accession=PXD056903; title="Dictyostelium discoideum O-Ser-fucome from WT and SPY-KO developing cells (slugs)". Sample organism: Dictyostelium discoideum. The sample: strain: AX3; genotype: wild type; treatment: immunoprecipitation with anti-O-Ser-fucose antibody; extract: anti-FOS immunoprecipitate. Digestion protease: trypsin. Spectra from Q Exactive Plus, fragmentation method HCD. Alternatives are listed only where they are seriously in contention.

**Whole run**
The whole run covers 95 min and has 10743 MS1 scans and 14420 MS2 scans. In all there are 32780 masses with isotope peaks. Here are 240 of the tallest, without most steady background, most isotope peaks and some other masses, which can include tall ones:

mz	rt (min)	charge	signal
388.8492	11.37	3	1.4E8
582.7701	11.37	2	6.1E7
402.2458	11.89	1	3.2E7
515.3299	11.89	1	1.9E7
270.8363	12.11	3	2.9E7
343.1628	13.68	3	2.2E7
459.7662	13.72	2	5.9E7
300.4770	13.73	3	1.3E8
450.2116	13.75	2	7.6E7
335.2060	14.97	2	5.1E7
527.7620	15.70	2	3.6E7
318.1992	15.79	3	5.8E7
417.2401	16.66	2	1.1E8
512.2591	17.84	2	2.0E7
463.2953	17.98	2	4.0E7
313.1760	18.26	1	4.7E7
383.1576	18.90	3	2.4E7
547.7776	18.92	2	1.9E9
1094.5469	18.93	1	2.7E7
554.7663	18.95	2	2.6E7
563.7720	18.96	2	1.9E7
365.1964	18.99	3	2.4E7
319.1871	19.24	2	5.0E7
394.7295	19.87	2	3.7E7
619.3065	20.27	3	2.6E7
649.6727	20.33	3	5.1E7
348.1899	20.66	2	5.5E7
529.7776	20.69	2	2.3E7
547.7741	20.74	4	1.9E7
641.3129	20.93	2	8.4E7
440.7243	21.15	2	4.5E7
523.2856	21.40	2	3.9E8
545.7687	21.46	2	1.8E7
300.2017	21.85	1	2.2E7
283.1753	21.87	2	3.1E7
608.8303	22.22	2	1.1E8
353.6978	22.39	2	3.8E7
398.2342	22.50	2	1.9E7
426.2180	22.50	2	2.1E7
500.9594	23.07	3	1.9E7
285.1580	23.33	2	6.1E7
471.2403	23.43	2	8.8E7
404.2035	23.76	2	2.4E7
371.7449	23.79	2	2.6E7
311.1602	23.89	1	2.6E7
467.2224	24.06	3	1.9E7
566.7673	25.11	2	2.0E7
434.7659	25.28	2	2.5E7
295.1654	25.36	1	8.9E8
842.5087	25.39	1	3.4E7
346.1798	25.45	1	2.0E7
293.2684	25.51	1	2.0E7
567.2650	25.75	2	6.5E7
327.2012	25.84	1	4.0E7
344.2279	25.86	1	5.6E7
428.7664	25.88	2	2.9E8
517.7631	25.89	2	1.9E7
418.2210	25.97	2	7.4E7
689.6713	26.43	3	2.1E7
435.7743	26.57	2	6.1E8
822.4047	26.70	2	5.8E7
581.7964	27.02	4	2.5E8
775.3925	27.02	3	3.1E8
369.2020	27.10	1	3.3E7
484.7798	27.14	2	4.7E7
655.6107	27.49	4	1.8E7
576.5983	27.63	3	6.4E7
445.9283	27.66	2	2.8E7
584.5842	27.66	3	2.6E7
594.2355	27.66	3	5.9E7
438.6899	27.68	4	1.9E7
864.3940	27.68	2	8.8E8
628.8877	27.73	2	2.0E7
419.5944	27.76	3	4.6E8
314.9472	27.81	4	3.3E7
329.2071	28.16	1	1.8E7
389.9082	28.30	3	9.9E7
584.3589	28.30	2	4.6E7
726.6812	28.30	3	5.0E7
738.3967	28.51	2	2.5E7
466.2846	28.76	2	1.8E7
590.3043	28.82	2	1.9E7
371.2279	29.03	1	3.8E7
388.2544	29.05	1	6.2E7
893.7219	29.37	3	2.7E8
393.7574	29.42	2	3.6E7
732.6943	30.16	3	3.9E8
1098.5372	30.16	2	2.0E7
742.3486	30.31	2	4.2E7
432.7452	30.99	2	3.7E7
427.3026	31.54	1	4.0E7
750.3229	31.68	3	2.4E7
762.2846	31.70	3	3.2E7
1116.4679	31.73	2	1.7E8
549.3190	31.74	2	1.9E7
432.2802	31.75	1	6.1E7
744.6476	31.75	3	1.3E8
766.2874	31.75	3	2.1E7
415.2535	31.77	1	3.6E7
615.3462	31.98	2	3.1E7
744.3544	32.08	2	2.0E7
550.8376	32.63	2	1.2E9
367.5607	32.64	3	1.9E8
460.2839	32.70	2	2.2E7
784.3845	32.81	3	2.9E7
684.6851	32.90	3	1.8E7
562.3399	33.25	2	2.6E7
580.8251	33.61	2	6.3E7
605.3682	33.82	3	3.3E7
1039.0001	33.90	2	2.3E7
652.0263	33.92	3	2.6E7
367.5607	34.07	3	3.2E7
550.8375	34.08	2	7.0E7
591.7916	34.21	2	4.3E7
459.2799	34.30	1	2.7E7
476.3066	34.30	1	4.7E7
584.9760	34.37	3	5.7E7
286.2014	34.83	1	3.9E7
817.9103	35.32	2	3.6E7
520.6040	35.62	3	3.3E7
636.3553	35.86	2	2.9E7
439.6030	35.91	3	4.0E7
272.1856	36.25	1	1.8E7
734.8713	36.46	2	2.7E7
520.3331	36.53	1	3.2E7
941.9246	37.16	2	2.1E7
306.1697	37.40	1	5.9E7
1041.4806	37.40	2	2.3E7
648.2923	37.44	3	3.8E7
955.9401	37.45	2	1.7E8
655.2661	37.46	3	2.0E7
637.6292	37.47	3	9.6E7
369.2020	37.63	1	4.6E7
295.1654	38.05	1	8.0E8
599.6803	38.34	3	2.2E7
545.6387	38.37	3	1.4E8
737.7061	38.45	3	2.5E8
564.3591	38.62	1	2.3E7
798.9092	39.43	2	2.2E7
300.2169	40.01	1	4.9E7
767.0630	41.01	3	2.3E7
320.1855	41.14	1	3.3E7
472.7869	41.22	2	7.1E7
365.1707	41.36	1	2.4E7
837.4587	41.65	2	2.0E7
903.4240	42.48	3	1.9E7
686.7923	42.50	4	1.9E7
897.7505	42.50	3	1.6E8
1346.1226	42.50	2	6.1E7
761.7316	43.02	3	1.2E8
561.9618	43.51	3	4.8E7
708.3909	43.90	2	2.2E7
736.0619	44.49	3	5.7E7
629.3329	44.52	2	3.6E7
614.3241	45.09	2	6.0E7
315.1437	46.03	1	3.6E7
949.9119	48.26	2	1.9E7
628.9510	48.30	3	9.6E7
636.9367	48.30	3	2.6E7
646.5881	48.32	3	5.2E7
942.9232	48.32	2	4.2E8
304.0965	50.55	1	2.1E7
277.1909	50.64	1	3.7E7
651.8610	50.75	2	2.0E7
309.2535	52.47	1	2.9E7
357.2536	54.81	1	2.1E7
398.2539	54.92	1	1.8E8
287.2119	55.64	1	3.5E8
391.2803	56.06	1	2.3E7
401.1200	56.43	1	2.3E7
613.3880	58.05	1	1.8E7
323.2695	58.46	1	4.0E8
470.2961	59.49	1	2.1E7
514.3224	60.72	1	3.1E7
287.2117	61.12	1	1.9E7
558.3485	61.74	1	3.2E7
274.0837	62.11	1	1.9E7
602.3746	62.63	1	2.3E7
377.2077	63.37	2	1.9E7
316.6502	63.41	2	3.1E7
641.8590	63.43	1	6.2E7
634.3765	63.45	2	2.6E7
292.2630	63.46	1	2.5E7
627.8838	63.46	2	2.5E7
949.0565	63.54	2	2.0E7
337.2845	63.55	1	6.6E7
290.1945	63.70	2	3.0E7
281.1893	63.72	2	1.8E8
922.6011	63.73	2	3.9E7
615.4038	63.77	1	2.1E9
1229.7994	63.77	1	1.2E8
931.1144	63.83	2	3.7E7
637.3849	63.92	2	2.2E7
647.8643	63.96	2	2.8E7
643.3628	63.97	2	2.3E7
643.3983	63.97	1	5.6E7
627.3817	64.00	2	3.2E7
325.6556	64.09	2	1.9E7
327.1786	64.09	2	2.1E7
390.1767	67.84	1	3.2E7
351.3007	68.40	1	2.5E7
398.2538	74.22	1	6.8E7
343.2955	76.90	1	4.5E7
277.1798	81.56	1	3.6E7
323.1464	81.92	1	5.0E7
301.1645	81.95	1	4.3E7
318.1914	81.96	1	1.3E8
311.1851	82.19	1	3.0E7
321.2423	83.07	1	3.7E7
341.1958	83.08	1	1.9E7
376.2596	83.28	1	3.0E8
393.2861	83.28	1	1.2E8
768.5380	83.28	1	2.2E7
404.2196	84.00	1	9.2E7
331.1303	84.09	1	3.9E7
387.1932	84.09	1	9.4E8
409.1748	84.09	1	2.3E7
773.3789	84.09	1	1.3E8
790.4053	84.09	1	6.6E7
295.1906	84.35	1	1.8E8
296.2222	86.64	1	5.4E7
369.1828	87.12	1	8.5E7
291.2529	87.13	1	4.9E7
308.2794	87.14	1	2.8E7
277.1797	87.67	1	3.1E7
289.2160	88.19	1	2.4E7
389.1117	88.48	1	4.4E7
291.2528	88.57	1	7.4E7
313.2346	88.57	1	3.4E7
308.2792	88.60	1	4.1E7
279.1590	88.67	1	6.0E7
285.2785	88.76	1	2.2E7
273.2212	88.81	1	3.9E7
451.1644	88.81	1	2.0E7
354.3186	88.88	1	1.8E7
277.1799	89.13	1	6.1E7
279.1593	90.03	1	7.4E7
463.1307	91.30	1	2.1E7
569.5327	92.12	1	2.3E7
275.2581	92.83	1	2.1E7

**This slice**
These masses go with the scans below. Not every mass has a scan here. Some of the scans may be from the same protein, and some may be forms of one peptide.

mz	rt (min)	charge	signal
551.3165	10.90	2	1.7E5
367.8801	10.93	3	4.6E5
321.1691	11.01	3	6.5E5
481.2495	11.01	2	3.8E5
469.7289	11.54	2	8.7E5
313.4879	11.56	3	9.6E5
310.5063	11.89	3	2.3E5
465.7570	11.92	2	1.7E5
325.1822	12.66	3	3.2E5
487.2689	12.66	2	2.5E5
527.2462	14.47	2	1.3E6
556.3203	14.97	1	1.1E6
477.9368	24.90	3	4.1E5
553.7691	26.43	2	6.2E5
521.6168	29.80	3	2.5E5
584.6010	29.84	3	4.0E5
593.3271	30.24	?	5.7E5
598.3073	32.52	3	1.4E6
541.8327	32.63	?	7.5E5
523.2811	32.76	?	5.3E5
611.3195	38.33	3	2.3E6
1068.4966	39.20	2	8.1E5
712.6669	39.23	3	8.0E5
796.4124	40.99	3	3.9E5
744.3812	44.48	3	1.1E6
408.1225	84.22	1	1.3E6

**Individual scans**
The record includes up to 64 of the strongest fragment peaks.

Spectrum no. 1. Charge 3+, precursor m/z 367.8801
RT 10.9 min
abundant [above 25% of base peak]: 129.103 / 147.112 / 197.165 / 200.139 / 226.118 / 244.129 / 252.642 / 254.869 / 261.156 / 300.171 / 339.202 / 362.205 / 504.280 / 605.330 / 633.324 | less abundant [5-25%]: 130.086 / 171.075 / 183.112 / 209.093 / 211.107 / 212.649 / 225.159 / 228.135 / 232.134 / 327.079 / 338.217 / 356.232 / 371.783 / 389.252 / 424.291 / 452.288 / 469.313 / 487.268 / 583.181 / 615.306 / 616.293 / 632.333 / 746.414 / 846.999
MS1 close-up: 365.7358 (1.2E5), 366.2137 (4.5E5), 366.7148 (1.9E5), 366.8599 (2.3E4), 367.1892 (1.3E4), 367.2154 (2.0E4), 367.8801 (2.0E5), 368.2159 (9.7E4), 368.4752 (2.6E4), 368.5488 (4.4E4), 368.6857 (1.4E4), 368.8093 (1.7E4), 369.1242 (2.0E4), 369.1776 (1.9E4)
First choice: KINIEDKNK, firm
From: Small ribosomal subunit protein eS6 (rps6, Q54UU3)
Peak assignments: 129.103 y1-H2O | 130.086 y1-NH3 | 147.112 y1 | 200.139 int IN-CO | 225.159 b2-NH3 | 228.135 int IN | 244.129 y2-NH3 | 252.642 y4++ | 261.156 y2 | 338.217 b3-H2O | 339.202 b3-NH3 | 356.232 b3 | 362.205 precursor-NH3+++ | 389.252 y3 | 452.288 b4-NH3 | 469.313 b4 | 487.268 y8++ | 504.280 y4 | 615.306 y5-H2O | 616.293 y5-NH3 | 633.324 y5 | 746.414 y6

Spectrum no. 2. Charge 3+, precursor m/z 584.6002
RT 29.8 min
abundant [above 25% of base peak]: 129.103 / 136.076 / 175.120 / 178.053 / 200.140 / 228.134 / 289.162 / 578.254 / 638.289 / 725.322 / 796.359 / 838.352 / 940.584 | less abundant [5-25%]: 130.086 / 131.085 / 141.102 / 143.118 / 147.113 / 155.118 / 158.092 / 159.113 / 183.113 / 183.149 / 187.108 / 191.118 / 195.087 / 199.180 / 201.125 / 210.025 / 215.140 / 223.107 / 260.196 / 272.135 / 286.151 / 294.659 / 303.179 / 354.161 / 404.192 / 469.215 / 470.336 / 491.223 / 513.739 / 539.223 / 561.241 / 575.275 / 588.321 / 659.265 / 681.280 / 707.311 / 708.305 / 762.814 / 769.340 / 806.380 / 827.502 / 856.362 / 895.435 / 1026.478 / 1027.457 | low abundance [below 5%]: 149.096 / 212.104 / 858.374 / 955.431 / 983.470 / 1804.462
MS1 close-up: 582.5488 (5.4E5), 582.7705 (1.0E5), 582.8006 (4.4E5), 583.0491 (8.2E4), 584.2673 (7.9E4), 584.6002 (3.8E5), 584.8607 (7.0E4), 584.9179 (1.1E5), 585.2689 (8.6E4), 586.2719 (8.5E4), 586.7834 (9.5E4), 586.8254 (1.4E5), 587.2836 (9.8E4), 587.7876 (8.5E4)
First choice: GHTQDVMSVAFSSDNR as its M+1 isotope, firm
From: Small ribosomal subunit protein RACK1 (gpbB, P46800)
Peak assignments: 158.092 y1-NH3 | 159.113 int SV-CO | 175.120 y1 | 187.108 int SV | 195.087 b2 | 272.135 y2-NH3 | 289.162 y2 | 354.161 y6-H2O++ | 404.192 y3 | 469.215 b9-H2O++ | 491.223 y4 | 513.739 b10++ | 539.223 b5 | 578.254 y5 | 638.289 b6 | 707.311 y6-H2O | 708.305 y6-NH3 | 725.322 y6 | 769.340 b7 | 796.359 y7 | 838.352 b8-H2O | 856.362 b8 | 895.435 y8 | 955.431 b9 | 1026.478 b10

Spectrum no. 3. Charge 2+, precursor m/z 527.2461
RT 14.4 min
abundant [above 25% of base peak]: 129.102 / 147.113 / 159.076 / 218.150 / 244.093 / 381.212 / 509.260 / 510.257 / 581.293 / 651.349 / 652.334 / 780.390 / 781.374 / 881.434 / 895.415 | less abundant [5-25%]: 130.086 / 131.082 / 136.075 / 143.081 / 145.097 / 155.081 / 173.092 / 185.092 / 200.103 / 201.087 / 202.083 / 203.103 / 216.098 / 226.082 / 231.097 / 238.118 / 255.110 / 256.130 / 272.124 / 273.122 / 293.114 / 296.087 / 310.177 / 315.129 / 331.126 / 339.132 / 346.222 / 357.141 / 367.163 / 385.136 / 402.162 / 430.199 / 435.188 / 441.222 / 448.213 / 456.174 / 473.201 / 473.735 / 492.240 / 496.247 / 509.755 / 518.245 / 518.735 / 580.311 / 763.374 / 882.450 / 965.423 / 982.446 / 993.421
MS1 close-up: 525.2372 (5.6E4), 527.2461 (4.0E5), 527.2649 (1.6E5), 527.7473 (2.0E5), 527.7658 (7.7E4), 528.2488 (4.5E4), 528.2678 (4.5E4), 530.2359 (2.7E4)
First choice: ASNEAAEYAK, firm
From: Small ribosomal subunit protein eS6 (rps6, Q54UU3)
Peak assignments: 129.102 y1-H2O | 130.086 y1-NH3 | 131.082 a2 | 136.075 immonium Y | 143.081 int AA | 147.113 y1 | 159.076 b2 | 201.087 int EA | 202.083 int SN | 216.098 int NE-CO | 218.150 y2 | 226.082 int NE-H2O | 244.093 int NE | 255.110 b3-H2O | 272.124 int EAA | 273.122 b3 | 293.114 int EY | 315.129 int NEA | 331.126 int SNE | 381.212 y3 | 385.136 b4-NH3 | 402.162 b4 | 435.188 int AAEY | 448.213 y8++ | 456.174 b5-NH3 | 473.201 b5 | 492.240 y4-H2O | 510.257 y4 | 518.245 precursor-H2O++ | 518.735 precursor-NH3++ | 581.293 y5 | 652.334 y6 | 763.374 y7-H2O | 781.374 y7 | 895.415 y8 | 965.423 y9-NH3 | 982.446 y9
Probable second peptide in the scan: ATTEAAAQYK (2+, m/z 527.26): 173.092 b2 | 310.177 y2 | 580.311 y5 | 651.349 y6 | 780.390 y7 | 881.434 y8

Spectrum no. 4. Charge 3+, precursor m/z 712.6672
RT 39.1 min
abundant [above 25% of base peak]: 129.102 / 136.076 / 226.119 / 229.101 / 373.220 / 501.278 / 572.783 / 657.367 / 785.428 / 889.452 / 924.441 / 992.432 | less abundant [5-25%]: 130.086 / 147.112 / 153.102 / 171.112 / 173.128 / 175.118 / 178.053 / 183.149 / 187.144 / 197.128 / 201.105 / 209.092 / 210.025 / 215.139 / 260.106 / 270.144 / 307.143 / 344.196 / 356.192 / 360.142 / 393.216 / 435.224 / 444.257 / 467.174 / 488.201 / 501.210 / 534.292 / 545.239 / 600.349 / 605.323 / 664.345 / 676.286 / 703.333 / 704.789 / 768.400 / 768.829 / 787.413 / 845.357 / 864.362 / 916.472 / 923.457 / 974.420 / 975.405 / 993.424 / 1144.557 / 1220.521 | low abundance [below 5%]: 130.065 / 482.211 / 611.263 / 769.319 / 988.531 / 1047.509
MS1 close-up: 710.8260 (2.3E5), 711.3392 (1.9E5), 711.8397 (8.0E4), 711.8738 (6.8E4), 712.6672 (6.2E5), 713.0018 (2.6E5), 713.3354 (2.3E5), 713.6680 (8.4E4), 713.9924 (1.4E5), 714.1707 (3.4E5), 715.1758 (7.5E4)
First choice: ITGGNDTEGFPMMQGVGAPTR, firm
From: Small ribosomal subunit protein eS6 (rps6, Q54UU3)
Peak assignments: 175.118 y1 | 187.144 a2 | 197.128 b2-H2O | 201.105 int PM-CO | 215.139 b2 | 226.119 int GAP | 229.101 int PM | 260.106 int MQ | 270.144 int APT | 356.192 y3-NH3 | 360.142 int PMM | 373.220 y3 | 393.216 y8++ | 444.257 y4 | 488.201 int PMMQ | 501.278 y5 | 572.783 y11++ | 600.349 y6 | 657.367 y7 | 768.400 y8-NH3 | 785.428 y8 | 845.357 b9 | 916.472 y9 | 974.420 b10-H2O | 975.405 b10-NH3 | 992.432 b10 | 1047.509 y10 | 1144.557 y11 | 1220.521 b12

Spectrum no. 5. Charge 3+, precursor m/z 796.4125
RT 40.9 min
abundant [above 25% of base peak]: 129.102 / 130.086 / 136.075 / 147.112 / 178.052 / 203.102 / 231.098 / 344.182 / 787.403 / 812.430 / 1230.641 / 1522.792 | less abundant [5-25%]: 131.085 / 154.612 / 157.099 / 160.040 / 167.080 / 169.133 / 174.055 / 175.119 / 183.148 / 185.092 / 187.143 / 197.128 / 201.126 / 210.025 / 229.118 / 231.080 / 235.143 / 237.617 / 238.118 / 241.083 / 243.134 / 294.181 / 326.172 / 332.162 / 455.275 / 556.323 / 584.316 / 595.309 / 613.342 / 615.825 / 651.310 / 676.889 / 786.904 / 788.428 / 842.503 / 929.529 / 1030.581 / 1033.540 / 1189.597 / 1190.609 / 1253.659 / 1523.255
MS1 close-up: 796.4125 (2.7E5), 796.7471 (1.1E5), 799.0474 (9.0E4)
First choice: RIGQEVEATTLGDEFKGYVFK, good
From: Small ribosomal subunit protein eS6 (rps6, Q54UU3)
Peak assignments: 129.102 y1-H2O | 130.086 y1-NH3 | 136.075 immonium Y | 147.112 y1 | 197.128 y3++ | 294.181 y2 | 455.275 b4 | 556.323 y4 | 584.316 b5 | 595.309 y10++ | 613.342 y5 | 812.430 b7 | 1189.597 y10 | 1190.609 y10 isotope

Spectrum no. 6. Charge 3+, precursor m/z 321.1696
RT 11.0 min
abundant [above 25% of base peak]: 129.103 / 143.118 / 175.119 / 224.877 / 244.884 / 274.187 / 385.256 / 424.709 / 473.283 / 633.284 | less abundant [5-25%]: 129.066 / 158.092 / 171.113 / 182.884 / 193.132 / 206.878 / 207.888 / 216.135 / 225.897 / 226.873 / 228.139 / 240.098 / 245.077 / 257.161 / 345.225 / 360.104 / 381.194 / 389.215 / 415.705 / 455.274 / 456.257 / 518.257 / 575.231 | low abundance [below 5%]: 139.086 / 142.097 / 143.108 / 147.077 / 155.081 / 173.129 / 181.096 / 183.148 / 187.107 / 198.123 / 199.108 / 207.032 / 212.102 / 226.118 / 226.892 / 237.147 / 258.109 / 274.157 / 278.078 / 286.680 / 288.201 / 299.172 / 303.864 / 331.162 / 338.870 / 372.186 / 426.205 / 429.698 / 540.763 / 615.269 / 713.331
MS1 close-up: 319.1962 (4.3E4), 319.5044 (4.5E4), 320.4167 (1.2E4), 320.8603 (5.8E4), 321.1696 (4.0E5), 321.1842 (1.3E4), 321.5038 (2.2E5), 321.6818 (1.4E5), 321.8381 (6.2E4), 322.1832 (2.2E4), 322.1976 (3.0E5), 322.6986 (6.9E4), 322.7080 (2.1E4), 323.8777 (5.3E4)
First choice: LSKDEDVR, firm
From: Small ribosomal subunit protein eS6 (rps6, Q54UU3)
Peak assignments: 158.092 y1-NH3 | 173.129 a2 | 175.119 y1 | 198.123 int SK-H2O | 216.135 int SK | 245.077 int DE | 257.161 y2-NH3 | 274.187 y2 | 331.162 int SKD | 360.104 int DED | 372.186 y3-NH3 | 381.194 y6++ | 389.215 y3 | 415.705 y7-H2O++ | 424.709 y7++ | 518.257 y4 | 615.269 y5-H2O | 633.284 y5

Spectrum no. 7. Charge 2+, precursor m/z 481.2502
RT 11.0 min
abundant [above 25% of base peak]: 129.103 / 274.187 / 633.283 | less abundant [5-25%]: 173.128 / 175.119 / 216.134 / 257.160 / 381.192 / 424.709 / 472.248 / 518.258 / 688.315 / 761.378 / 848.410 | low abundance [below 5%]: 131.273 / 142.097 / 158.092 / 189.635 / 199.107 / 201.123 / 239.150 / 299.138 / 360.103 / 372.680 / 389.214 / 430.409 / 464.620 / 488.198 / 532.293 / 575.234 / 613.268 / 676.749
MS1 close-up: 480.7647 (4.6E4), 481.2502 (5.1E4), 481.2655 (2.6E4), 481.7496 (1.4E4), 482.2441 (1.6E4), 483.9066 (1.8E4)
Same neutral mass as scan 6, at another charge and at about the same time. Recurring here: that scan's y1, y2, y3, y4, y5, y6++ and y7++.
First choice: LSKDEDVR, firm
From: Small ribosomal subunit protein eS6 (rps6, Q54UU3)
Peak assignments: 158.092 y1-NH3 | 173.128 a2 | 175.119 y1 | 201.123 b2 | 216.134 int SK | 257.160 y2-NH3 | 274.187 y2 | 360.103 int DED | 372.680 y6-NH3++ | 381.192 y6++ | 389.214 y3 | 424.709 y7++ | 472.248 precursor-H2O++ | 488.198 int KDED | 518.258 y4 | 633.283 y5 | 688.315 b6 | 761.378 y6 | 848.410 y7

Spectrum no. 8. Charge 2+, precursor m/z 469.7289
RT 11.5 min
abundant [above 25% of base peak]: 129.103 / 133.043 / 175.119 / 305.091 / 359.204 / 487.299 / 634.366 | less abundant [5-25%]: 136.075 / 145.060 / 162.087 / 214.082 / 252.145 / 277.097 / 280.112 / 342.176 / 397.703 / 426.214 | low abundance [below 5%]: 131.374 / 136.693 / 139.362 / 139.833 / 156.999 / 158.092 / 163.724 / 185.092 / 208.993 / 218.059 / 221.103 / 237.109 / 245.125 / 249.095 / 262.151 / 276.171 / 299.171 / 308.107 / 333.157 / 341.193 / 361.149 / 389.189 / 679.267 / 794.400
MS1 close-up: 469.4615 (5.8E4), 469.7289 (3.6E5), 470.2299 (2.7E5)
First choice: SGC(+57.02)FKPSR, firm
From: Small ribosomal subunit protein eS6 (rps6, Q54UU3)
Peak assignments: 133.043 immonium C(cam) | 145.060 b2 | 158.092 y1-NH3 | 175.119 y1 | 185.092 int PS | 218.059 int GC(+57.02) | 245.125 y2-NH3 | 262.151 y2 | 276.171 int FK | 277.097 a3 | 280.112 int C(+57.02)F-CO | 305.091 b3 | 308.107 int C(+57.02)F | 341.193 y3-H2O | 342.176 y3-NH3 | 359.204 y3 | 389.189 y6-NH3++ | 397.703 y6++ | 426.214 y7++ | 487.299 y4 | 634.366 y5 | 794.400 y6

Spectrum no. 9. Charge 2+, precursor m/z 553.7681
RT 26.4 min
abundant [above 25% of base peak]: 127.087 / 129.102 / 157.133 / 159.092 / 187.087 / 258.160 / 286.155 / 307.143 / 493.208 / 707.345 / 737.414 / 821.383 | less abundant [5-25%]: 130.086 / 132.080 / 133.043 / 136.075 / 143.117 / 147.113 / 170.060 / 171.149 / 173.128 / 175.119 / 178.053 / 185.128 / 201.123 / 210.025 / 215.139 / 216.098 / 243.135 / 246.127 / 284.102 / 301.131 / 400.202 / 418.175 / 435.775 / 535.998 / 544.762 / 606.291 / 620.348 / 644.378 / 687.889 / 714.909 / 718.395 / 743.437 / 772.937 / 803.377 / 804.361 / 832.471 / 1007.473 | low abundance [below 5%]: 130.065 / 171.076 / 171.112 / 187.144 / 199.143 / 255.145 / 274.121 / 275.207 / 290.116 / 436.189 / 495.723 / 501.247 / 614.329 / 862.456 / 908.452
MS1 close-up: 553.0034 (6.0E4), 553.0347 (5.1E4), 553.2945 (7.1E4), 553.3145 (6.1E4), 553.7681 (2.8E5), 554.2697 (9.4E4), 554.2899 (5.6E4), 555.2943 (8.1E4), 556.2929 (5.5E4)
First choice: VWNTLGEC(+57.02)K, firm
From: Small ribosomal subunit protein RACK1 (gpbB, P46800)
Peak assignments: 129.102 y1-H2O | 130.086 y1-NH3 | 133.043 immonium C(cam) | 143.117 int LG-CO | 147.113 y1 | 159.092 immonium W | 171.112 int LG | 187.144 int TL-CO | 215.139 int TL | 216.098 int NT | 258.160 a2 | 286.155 b2 | 290.116 y2-NH3 | 301.131 int WN | 307.143 y2 | 400.202 b3 | 418.175 y3-H2O | 436.189 y3 | 493.208 y4 | 495.723 y8-NH3++ | 501.247 b4 | 544.762 precursor-H2O++ | 606.291 y5 | 614.329 b5 | 707.345 y6 | 803.377 y7-H2O | 804.361 y7-NH3 | 821.383 y7 | 1007.473 y8

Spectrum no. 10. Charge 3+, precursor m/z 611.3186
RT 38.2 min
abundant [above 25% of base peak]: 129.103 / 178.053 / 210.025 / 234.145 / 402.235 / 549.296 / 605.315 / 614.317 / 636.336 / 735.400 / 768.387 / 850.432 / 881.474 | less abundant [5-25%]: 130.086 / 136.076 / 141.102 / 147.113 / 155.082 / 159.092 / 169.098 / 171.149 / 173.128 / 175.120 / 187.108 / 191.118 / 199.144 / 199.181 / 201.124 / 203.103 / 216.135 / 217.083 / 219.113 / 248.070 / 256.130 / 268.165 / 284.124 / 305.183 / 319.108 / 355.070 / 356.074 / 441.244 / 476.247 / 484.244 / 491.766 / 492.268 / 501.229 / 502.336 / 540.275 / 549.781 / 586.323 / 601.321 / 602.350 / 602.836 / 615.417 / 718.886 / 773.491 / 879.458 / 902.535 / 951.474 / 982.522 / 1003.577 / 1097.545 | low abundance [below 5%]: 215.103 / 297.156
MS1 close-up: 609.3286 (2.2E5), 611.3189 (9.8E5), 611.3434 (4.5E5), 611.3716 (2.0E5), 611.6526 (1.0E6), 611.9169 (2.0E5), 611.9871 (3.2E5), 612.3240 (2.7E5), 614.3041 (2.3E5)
First choice: KGDAEIPGLTDVSFPASK, firm
From: Small ribosomal subunit protein eS6 (rps6, Q54UU3)
Peak assignments: 129.103 y1-H2O | 130.086 y1-NH3 | 147.113 y1 | 155.082 int PG | 169.098 b2-NH3 | 187.108 int VS | 215.103 int DV | 216.135 y2-H2O | 217.083 int TD | 234.145 y2 | 256.130 int PAS | 268.165 int IPG | 284.124 b3-NH3 | 305.183 y3 | 402.235 y4 | 441.244 b9++ | 476.247 y9++ | 484.244 int PGLTD | 491.766 b10++ | 501.229 b5 | 540.275 b11-H2O++ | 549.296 y5 | 586.323 a6 | 605.315 precursor-H2O+++ | 614.317 b6 | 636.336 y6 | 735.400 y7 | 768.387 b8 | 850.432 y8 | 881.474 b9 | 951.474 y9 | 982.522 b10 | 1097.545 b11

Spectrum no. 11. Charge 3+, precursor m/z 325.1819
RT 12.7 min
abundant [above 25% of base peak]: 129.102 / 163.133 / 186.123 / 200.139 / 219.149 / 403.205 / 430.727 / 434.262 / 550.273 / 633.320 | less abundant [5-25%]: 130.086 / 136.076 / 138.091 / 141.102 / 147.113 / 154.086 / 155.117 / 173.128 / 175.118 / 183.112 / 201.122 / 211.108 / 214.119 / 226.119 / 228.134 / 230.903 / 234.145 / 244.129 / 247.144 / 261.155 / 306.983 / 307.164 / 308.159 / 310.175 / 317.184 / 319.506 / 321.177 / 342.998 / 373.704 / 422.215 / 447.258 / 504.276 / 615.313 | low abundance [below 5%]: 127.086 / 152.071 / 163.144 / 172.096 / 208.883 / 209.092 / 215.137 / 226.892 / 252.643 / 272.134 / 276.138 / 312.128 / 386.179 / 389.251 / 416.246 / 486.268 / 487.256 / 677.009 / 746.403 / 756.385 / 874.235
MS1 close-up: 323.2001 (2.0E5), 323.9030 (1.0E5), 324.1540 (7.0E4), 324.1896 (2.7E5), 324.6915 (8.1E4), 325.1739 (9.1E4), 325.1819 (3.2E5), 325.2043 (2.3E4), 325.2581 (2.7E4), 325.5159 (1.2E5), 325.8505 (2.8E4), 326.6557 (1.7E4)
Compared with scan 1, the neutral mass is about 128.09 Da lighter. The peaks in common include that scan's y1, y2, y3, y4, y4++, y5 and y6. Moved by the same mass: that scan's b3 to 228.134 (b2 here).
First choice: INIEDKNK, firm
From: Small ribosomal subunit protein eS6 (rps6, Q54UU3)
Peak assignments: 129.102 y1-H2O | 130.086 y1-NH3 | 147.113 y1 | 200.139 a2 | 211.108 b2-NH3 | 228.134 b2 | 244.129 y2-NH3 | 252.643 y4++ | 261.155 y2 | 308.159 y5-H2O++ | 319.506 precursor-NH3+++ | 373.704 y6++ | 389.251 y3 | 422.215 y7-NH3++ | 430.727 y7++ | 486.268 y4-H2O | 487.256 y4-NH3 | 504.276 y4 | 615.313 y5-H2O | 633.320 y5 | 746.403 y6

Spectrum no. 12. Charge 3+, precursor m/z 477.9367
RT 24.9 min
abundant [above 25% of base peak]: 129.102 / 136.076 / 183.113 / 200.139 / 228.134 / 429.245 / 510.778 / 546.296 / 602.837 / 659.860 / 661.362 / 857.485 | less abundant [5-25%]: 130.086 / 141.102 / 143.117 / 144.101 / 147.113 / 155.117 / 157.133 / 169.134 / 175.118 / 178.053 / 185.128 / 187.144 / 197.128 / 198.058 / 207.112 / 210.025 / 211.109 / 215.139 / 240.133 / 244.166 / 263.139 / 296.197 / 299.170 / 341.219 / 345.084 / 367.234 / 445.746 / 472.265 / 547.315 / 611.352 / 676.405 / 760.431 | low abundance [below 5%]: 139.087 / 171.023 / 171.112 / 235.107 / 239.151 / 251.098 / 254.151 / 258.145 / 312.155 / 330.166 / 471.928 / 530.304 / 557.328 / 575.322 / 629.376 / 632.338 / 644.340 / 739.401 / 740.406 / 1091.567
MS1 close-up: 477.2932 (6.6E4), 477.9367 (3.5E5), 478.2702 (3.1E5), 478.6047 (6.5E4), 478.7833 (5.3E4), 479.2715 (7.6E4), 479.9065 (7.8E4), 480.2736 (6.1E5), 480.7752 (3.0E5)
First choice: LNIAYPVNGSQKK, firm
From: Small ribosomal subunit protein eS6 (rps6, Q54UU3)
Peak assignments: 129.102 y1-H2O | 130.086 y1-NH3 | 136.076 immonium Y | 147.113 y1 | 157.133 int IA-CO | 169.134 int PV-CO | 185.128 int IA | 197.128 int PV | 200.139 a2 | 207.112 int AY-CO | 211.109 b2-NH3 | 228.134 b2 | 235.107 int AY | 299.170 int NIA | 341.219 b3 | 429.245 y8++ | 471.928 precursor-H2O+++ | 472.265 precursor-NH3+++ | 510.778 y9++ | 546.296 y10++ | 547.315 y5 | 575.322 b5 | 602.837 y11++ | 644.340 y6-NH3 | 659.860 y12++ | 661.362 y6 | 760.431 y7 | 857.485 y8

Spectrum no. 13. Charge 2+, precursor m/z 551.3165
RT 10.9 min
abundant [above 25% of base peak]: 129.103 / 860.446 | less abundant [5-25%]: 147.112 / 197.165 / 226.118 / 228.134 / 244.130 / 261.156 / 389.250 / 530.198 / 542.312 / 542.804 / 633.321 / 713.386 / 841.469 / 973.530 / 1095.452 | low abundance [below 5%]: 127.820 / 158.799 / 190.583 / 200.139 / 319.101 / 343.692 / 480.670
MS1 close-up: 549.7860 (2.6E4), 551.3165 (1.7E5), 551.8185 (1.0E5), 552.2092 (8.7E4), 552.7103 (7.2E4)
The same neutral mass as scan 1, at another charge and at about the same time. Recurring here: scan 1's y1, y2, y3 and y5.
First choice: KINIEDKNK, firm
From: Small ribosomal subunit protein eS6 (rps6, Q54UU3)
Peak assignments: 129.103 y1-H2O | 147.112 y1 | 244.130 y2-NH3 | 261.156 y2 | 389.250 y3 | 542.312 precursor-H2O++ | 542.804 precursor-NH3++ | 633.321 y5 | 713.386 b6 | 841.469 b7 | 860.446 y7 | 973.530 y8

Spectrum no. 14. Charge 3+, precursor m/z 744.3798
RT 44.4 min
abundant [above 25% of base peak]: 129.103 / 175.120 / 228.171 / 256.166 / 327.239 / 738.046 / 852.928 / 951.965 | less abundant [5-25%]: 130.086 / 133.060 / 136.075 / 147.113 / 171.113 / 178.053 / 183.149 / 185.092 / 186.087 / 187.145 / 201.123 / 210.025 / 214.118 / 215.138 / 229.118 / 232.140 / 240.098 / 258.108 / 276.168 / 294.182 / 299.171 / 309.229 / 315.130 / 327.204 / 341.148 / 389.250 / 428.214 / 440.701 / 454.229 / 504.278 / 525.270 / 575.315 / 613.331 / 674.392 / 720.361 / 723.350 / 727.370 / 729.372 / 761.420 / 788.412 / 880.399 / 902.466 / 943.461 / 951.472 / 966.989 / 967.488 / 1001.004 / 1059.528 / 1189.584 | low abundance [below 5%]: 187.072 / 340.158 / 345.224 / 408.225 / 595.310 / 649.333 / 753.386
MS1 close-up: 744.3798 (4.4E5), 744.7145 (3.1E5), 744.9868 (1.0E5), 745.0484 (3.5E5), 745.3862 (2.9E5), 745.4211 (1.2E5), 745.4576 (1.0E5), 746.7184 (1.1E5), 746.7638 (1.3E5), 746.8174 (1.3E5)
Compared with scan 5, the neutral mass is about 156.10 Da lighter. Recurring here: that scan's y1, y2, y5, y10 and y10++. Shifted by that mass: that scan's b4 to 299.171 (b3 here), b5 to 428.214 (b4 here).
First choice: IGQEVEATTLGDEFKGYVFK, firm
From: Small ribosomal subunit protein eS6 (rps6, Q54UU3)
Peak assignments: 129.103 y1-H2O | 130.086 y1-NH3 | 136.075 immonium Y | 147.113 y1 | 171.113 b2 | 294.182 y2 | 299.171 b3 | 315.130 int GQE | 428.214 b4 | 595.310 y10++ | 613.331 y5 | 727.370 b7 | 788.412 y14++ | 852.928 y15++ | 902.466 y16++ | 966.989 y17++ | 967.488 y17++ isotope | 1059.528 y19++ | 1189.584 y10

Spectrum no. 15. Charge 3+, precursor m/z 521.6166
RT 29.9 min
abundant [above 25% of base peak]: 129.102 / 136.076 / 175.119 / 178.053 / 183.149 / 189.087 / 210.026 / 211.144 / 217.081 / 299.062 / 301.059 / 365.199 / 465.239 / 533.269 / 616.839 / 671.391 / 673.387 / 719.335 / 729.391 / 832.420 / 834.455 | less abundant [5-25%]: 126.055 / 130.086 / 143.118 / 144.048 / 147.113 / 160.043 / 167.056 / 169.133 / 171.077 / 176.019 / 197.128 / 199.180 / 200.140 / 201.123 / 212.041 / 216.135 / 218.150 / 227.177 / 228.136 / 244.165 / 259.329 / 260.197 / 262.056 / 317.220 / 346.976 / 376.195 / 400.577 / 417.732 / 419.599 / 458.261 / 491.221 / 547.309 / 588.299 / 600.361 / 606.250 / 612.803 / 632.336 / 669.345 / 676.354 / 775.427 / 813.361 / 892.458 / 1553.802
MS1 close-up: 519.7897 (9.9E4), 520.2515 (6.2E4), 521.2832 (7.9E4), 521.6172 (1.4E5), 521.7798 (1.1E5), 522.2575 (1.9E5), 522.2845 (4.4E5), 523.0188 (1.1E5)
First choice: MKLNIAYPVNGSQK, good
From: Small ribosomal subunit protein eS6 (rps6, Q54UU3)
Peak assignments: 129.102 y1-H2O | 130.086 y1-NH3 | 136.076 immonium Y | 147.113 y1 | 365.199 y7++ | 417.732 b7++ | 533.269 y5 | 600.361 b5 | 632.336 y6 | 671.391 b6 | 729.391 y7 | 834.455 b7 | 892.458 y8

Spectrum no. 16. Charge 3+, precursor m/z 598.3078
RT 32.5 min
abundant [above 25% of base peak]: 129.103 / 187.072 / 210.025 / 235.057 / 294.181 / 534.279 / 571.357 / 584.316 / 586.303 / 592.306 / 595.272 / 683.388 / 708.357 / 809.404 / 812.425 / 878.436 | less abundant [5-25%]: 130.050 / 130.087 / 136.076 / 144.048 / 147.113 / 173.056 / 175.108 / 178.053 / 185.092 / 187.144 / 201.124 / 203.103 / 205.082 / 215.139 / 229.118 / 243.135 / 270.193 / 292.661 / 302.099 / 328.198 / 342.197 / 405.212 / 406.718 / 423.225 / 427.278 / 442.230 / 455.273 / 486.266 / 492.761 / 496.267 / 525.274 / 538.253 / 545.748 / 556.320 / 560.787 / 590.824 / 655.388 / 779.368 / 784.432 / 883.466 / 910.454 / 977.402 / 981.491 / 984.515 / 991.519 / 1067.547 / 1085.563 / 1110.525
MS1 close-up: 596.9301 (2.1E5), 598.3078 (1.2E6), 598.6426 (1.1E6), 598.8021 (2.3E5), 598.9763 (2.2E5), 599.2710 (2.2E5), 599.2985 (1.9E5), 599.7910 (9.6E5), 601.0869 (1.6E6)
Against scan 5, the neutral mass is about 594.31 Da lighter. Shared peaks include scan 5's b4, b5, b7, y1 and y2. Moved by the same mass: that scan's y10 to 595.272 (y5 here).
First choice: RIGQEVEATTLGDEFK, firm
From: Small ribosomal subunit protein eS6 (rps6, Q54UU3)
Peak assignments: 129.103 y1-H2O | 130.087 y1-NH3 | 147.113 y1 | 173.056 int GD | 175.108 int TT-CO | 185.092 int TT-H2O | 187.144 int TL-CO | 201.124 int EV-CO | 203.103 int TT | 215.139 int TL | 229.118 int EV | 270.193 b2 | 292.661 b5++ | 294.181 y2 | 302.099 int GDE | 342.197 b6++ | 405.212 y7++ | 406.718 b7++ | 423.225 y3 | 427.278 a4 | 442.230 b8++ | 455.273 b4 | 492.761 b9++ | 534.279 b10-H2O++ | 538.253 y4 | 556.320 a5 | 584.316 b5 | 590.824 b11-H2O++ | 592.306 precursor-H2O+++ | 595.272 y5 | 655.388 a6 | 683.388 b6 | 708.357 y6 | 784.432 a7 | 809.404 y7 | 812.425 b7 | 883.466 b8 | 910.454 y8 | 981.491 y9 | 984.515 b9 | 1067.547 b10-H2O | 1085.563 b10 | 1110.525 y10

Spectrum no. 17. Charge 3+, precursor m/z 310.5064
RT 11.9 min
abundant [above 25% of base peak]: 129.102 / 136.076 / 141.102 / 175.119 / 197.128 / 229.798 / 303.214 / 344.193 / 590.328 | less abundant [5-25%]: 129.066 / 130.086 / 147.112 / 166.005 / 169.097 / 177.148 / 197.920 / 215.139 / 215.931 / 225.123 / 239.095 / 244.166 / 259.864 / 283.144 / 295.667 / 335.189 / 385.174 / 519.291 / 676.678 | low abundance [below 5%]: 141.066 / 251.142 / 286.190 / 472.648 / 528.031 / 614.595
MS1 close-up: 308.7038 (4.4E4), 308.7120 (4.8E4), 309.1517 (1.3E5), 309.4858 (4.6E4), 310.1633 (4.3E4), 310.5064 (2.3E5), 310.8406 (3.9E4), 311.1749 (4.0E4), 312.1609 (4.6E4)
First choice: ELPATDKR, good
From: Small ribosomal subunit protein eS6 (rps6, Q54UU3)
Peak assignments: 141.102 int PA-CO | 169.097 int PA | 175.119 y1 | 215.139 a2 | 225.123 b2-H2O | 229.798 y6+++ | 251.142 y4-H2O++ | 286.190 y2-NH3 | 295.667 y5++ | 303.214 y2 | 335.189 y6-H2O++ | 344.193 y6++ | 385.174 int PATD | 519.291 y4 | 590.328 y5

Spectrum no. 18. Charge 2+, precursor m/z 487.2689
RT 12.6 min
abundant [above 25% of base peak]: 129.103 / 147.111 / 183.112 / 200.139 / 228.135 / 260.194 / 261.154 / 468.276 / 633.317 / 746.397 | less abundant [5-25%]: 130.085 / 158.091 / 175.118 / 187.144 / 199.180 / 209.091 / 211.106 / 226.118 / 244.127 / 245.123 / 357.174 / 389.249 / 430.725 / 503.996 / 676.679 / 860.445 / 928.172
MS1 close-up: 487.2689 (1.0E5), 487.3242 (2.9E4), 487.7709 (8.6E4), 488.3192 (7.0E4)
Same neutral mass as scan 11, in a different charge state and at about the same time. Recurring here: that scan's b2, y1, y2, y3, y5, y6 and y7++.
First choice: INIEDKNK, firm
From: Small ribosomal subunit protein eS6 (rps6, Q54UU3)
Peak assignments: 129.103 y1-H2O | 130.085 y1-NH3 | 147.111 y1 | 200.139 a2 | 211.106 b2-NH3 | 228.135 b2 | 244.127 y2-NH3 | 261.154 y2 | 357.174 int NIE | 389.249 y3 | 430.725 y7++ | 633.317 y5 | 746.397 y6 | 860.445 y7

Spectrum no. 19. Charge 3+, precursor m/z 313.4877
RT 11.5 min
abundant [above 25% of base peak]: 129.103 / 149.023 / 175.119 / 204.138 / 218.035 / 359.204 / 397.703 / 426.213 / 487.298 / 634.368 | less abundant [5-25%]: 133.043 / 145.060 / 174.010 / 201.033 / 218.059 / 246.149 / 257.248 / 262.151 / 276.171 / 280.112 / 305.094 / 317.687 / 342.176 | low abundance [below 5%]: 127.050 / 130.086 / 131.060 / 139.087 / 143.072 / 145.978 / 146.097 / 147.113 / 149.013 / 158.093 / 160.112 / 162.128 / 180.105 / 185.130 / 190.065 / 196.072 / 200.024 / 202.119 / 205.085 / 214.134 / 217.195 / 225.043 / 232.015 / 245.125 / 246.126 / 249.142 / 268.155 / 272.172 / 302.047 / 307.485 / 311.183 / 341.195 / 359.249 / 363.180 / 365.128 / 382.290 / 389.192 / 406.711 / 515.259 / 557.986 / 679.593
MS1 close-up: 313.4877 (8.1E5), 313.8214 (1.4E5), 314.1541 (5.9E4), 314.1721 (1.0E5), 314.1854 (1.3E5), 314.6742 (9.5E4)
Same neutral mass as scan 8, in a different charge state and at about the same time. Shared peaks include that scan's b3, y1, y2, y3, y4, y5, y6++ and y7++.
First choice: SGC(+57.02)FKPSR, firm
From: Small ribosomal subunit protein eS6 (rps6, Q54UU3)
Peak assignments: 127.050 b2-H2O | 133.043 immonium C(cam) | 145.060 b2 | 158.093 y1-NH3 | 175.119 y1 | 180.105 y3++ | 190.065 int GC(+57.02)-CO | 218.059 int GC(+57.02) | 245.125 y2-NH3 | 262.151 y2 | 276.171 int FK | 305.094 b3 | 307.485 precursor-H2O+++ | 317.687 y5++ | 341.195 y3-H2O | 342.176 y3-NH3 | 359.204 y3 | 365.128 int GC(+57.02)F | 389.192 y6-NH3++ | 397.703 y6++ | 426.213 y7++ | 487.298 y4 | 634.368 y5

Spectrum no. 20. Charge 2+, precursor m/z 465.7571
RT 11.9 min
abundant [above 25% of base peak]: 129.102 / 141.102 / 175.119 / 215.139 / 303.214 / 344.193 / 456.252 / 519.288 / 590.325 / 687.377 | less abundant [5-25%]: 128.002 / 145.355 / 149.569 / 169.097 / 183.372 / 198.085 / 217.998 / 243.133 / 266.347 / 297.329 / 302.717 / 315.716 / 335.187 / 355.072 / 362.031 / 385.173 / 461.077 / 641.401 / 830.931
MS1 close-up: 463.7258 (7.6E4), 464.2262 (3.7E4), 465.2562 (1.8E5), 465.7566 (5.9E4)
First choice: ELPATDKR as its M+1 isotope, firm
From: Small ribosomal subunit protein eS6 (rps6, Q54UU3)
Peak assignments: 141.102 int PA-CO | 169.097 int PA | 175.119 y1 | 215.139 a2 | 243.133 b2 | 303.214 y2 | 335.187 y6-H2O++ | 344.193 y6++ | 385.173 int PATD | 456.252 precursor-H2O++ | 519.288 y4 | 590.325 y5 | 687.377 y6

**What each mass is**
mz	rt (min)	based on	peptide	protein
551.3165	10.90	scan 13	KINIEDKNK	rps6
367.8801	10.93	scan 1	KINIEDKNK	rps6
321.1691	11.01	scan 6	LSKDEDVR	rps6
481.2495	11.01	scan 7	LSKDEDVR	rps6
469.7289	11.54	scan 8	SGC(+57.02)FKPSR	rps6
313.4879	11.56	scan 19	SGC(+57.02)FKPSR	rps6
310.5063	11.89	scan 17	ELPATDKR	rps6
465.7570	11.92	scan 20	ELPATDKR as its M+1 isotope	rps6
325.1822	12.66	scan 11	INIEDKNK	rps6
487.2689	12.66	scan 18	INIEDKNK	rps6
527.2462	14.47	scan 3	ASNEAAEYAK	rps6
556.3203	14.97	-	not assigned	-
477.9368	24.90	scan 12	LNIAYPVNGSQKK	rps6
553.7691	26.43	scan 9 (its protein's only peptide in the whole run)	VWNTLGEC(+57.02)K	gpbB (rests on one peptide)
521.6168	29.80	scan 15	MKLNIAYPVNGSQK	rps6
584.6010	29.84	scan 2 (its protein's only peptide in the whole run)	GHTQDVMSVAFSSDNR as its M+1 isotope	gpbB (rests on one peptide)
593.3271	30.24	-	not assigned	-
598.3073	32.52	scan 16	RIGQEVEATTLGDEFK	rps6
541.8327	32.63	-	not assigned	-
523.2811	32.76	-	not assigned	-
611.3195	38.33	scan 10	KGDAEIPGLTDVSFPASK	rps6
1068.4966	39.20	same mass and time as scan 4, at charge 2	ITGGNDTEGFPMMQGVGAPTR	rps6
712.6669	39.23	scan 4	ITGGNDTEGFPMMQGVGAPTR	rps6
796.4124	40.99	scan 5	RIGQEVEATTLGDEFKGYVFK	rps6
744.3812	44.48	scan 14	IGQEVEATTLGDEFKGYVFK	rps6
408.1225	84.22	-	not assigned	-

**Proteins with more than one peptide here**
- Scans 1, 3, 4, 5, 6, 7, 8, 10, 11, 12, 13, 14, 15, 16, 17, 18, 19 and 20: 13 peptides of Small ribosomal subunit protein eS6 (rps6, Q54UU3). These scans cover residues 1-23, 31-72, 81-88, 116-133, 147-154, 161-168 and 203-212 of its 236 residues.
- Scans 2 and 9: 2 peptides of Small ribosomal subunit protein RACK1 (gpbB, P46800). These scans cover residues 110-125 and 138-146 of its 329 residues.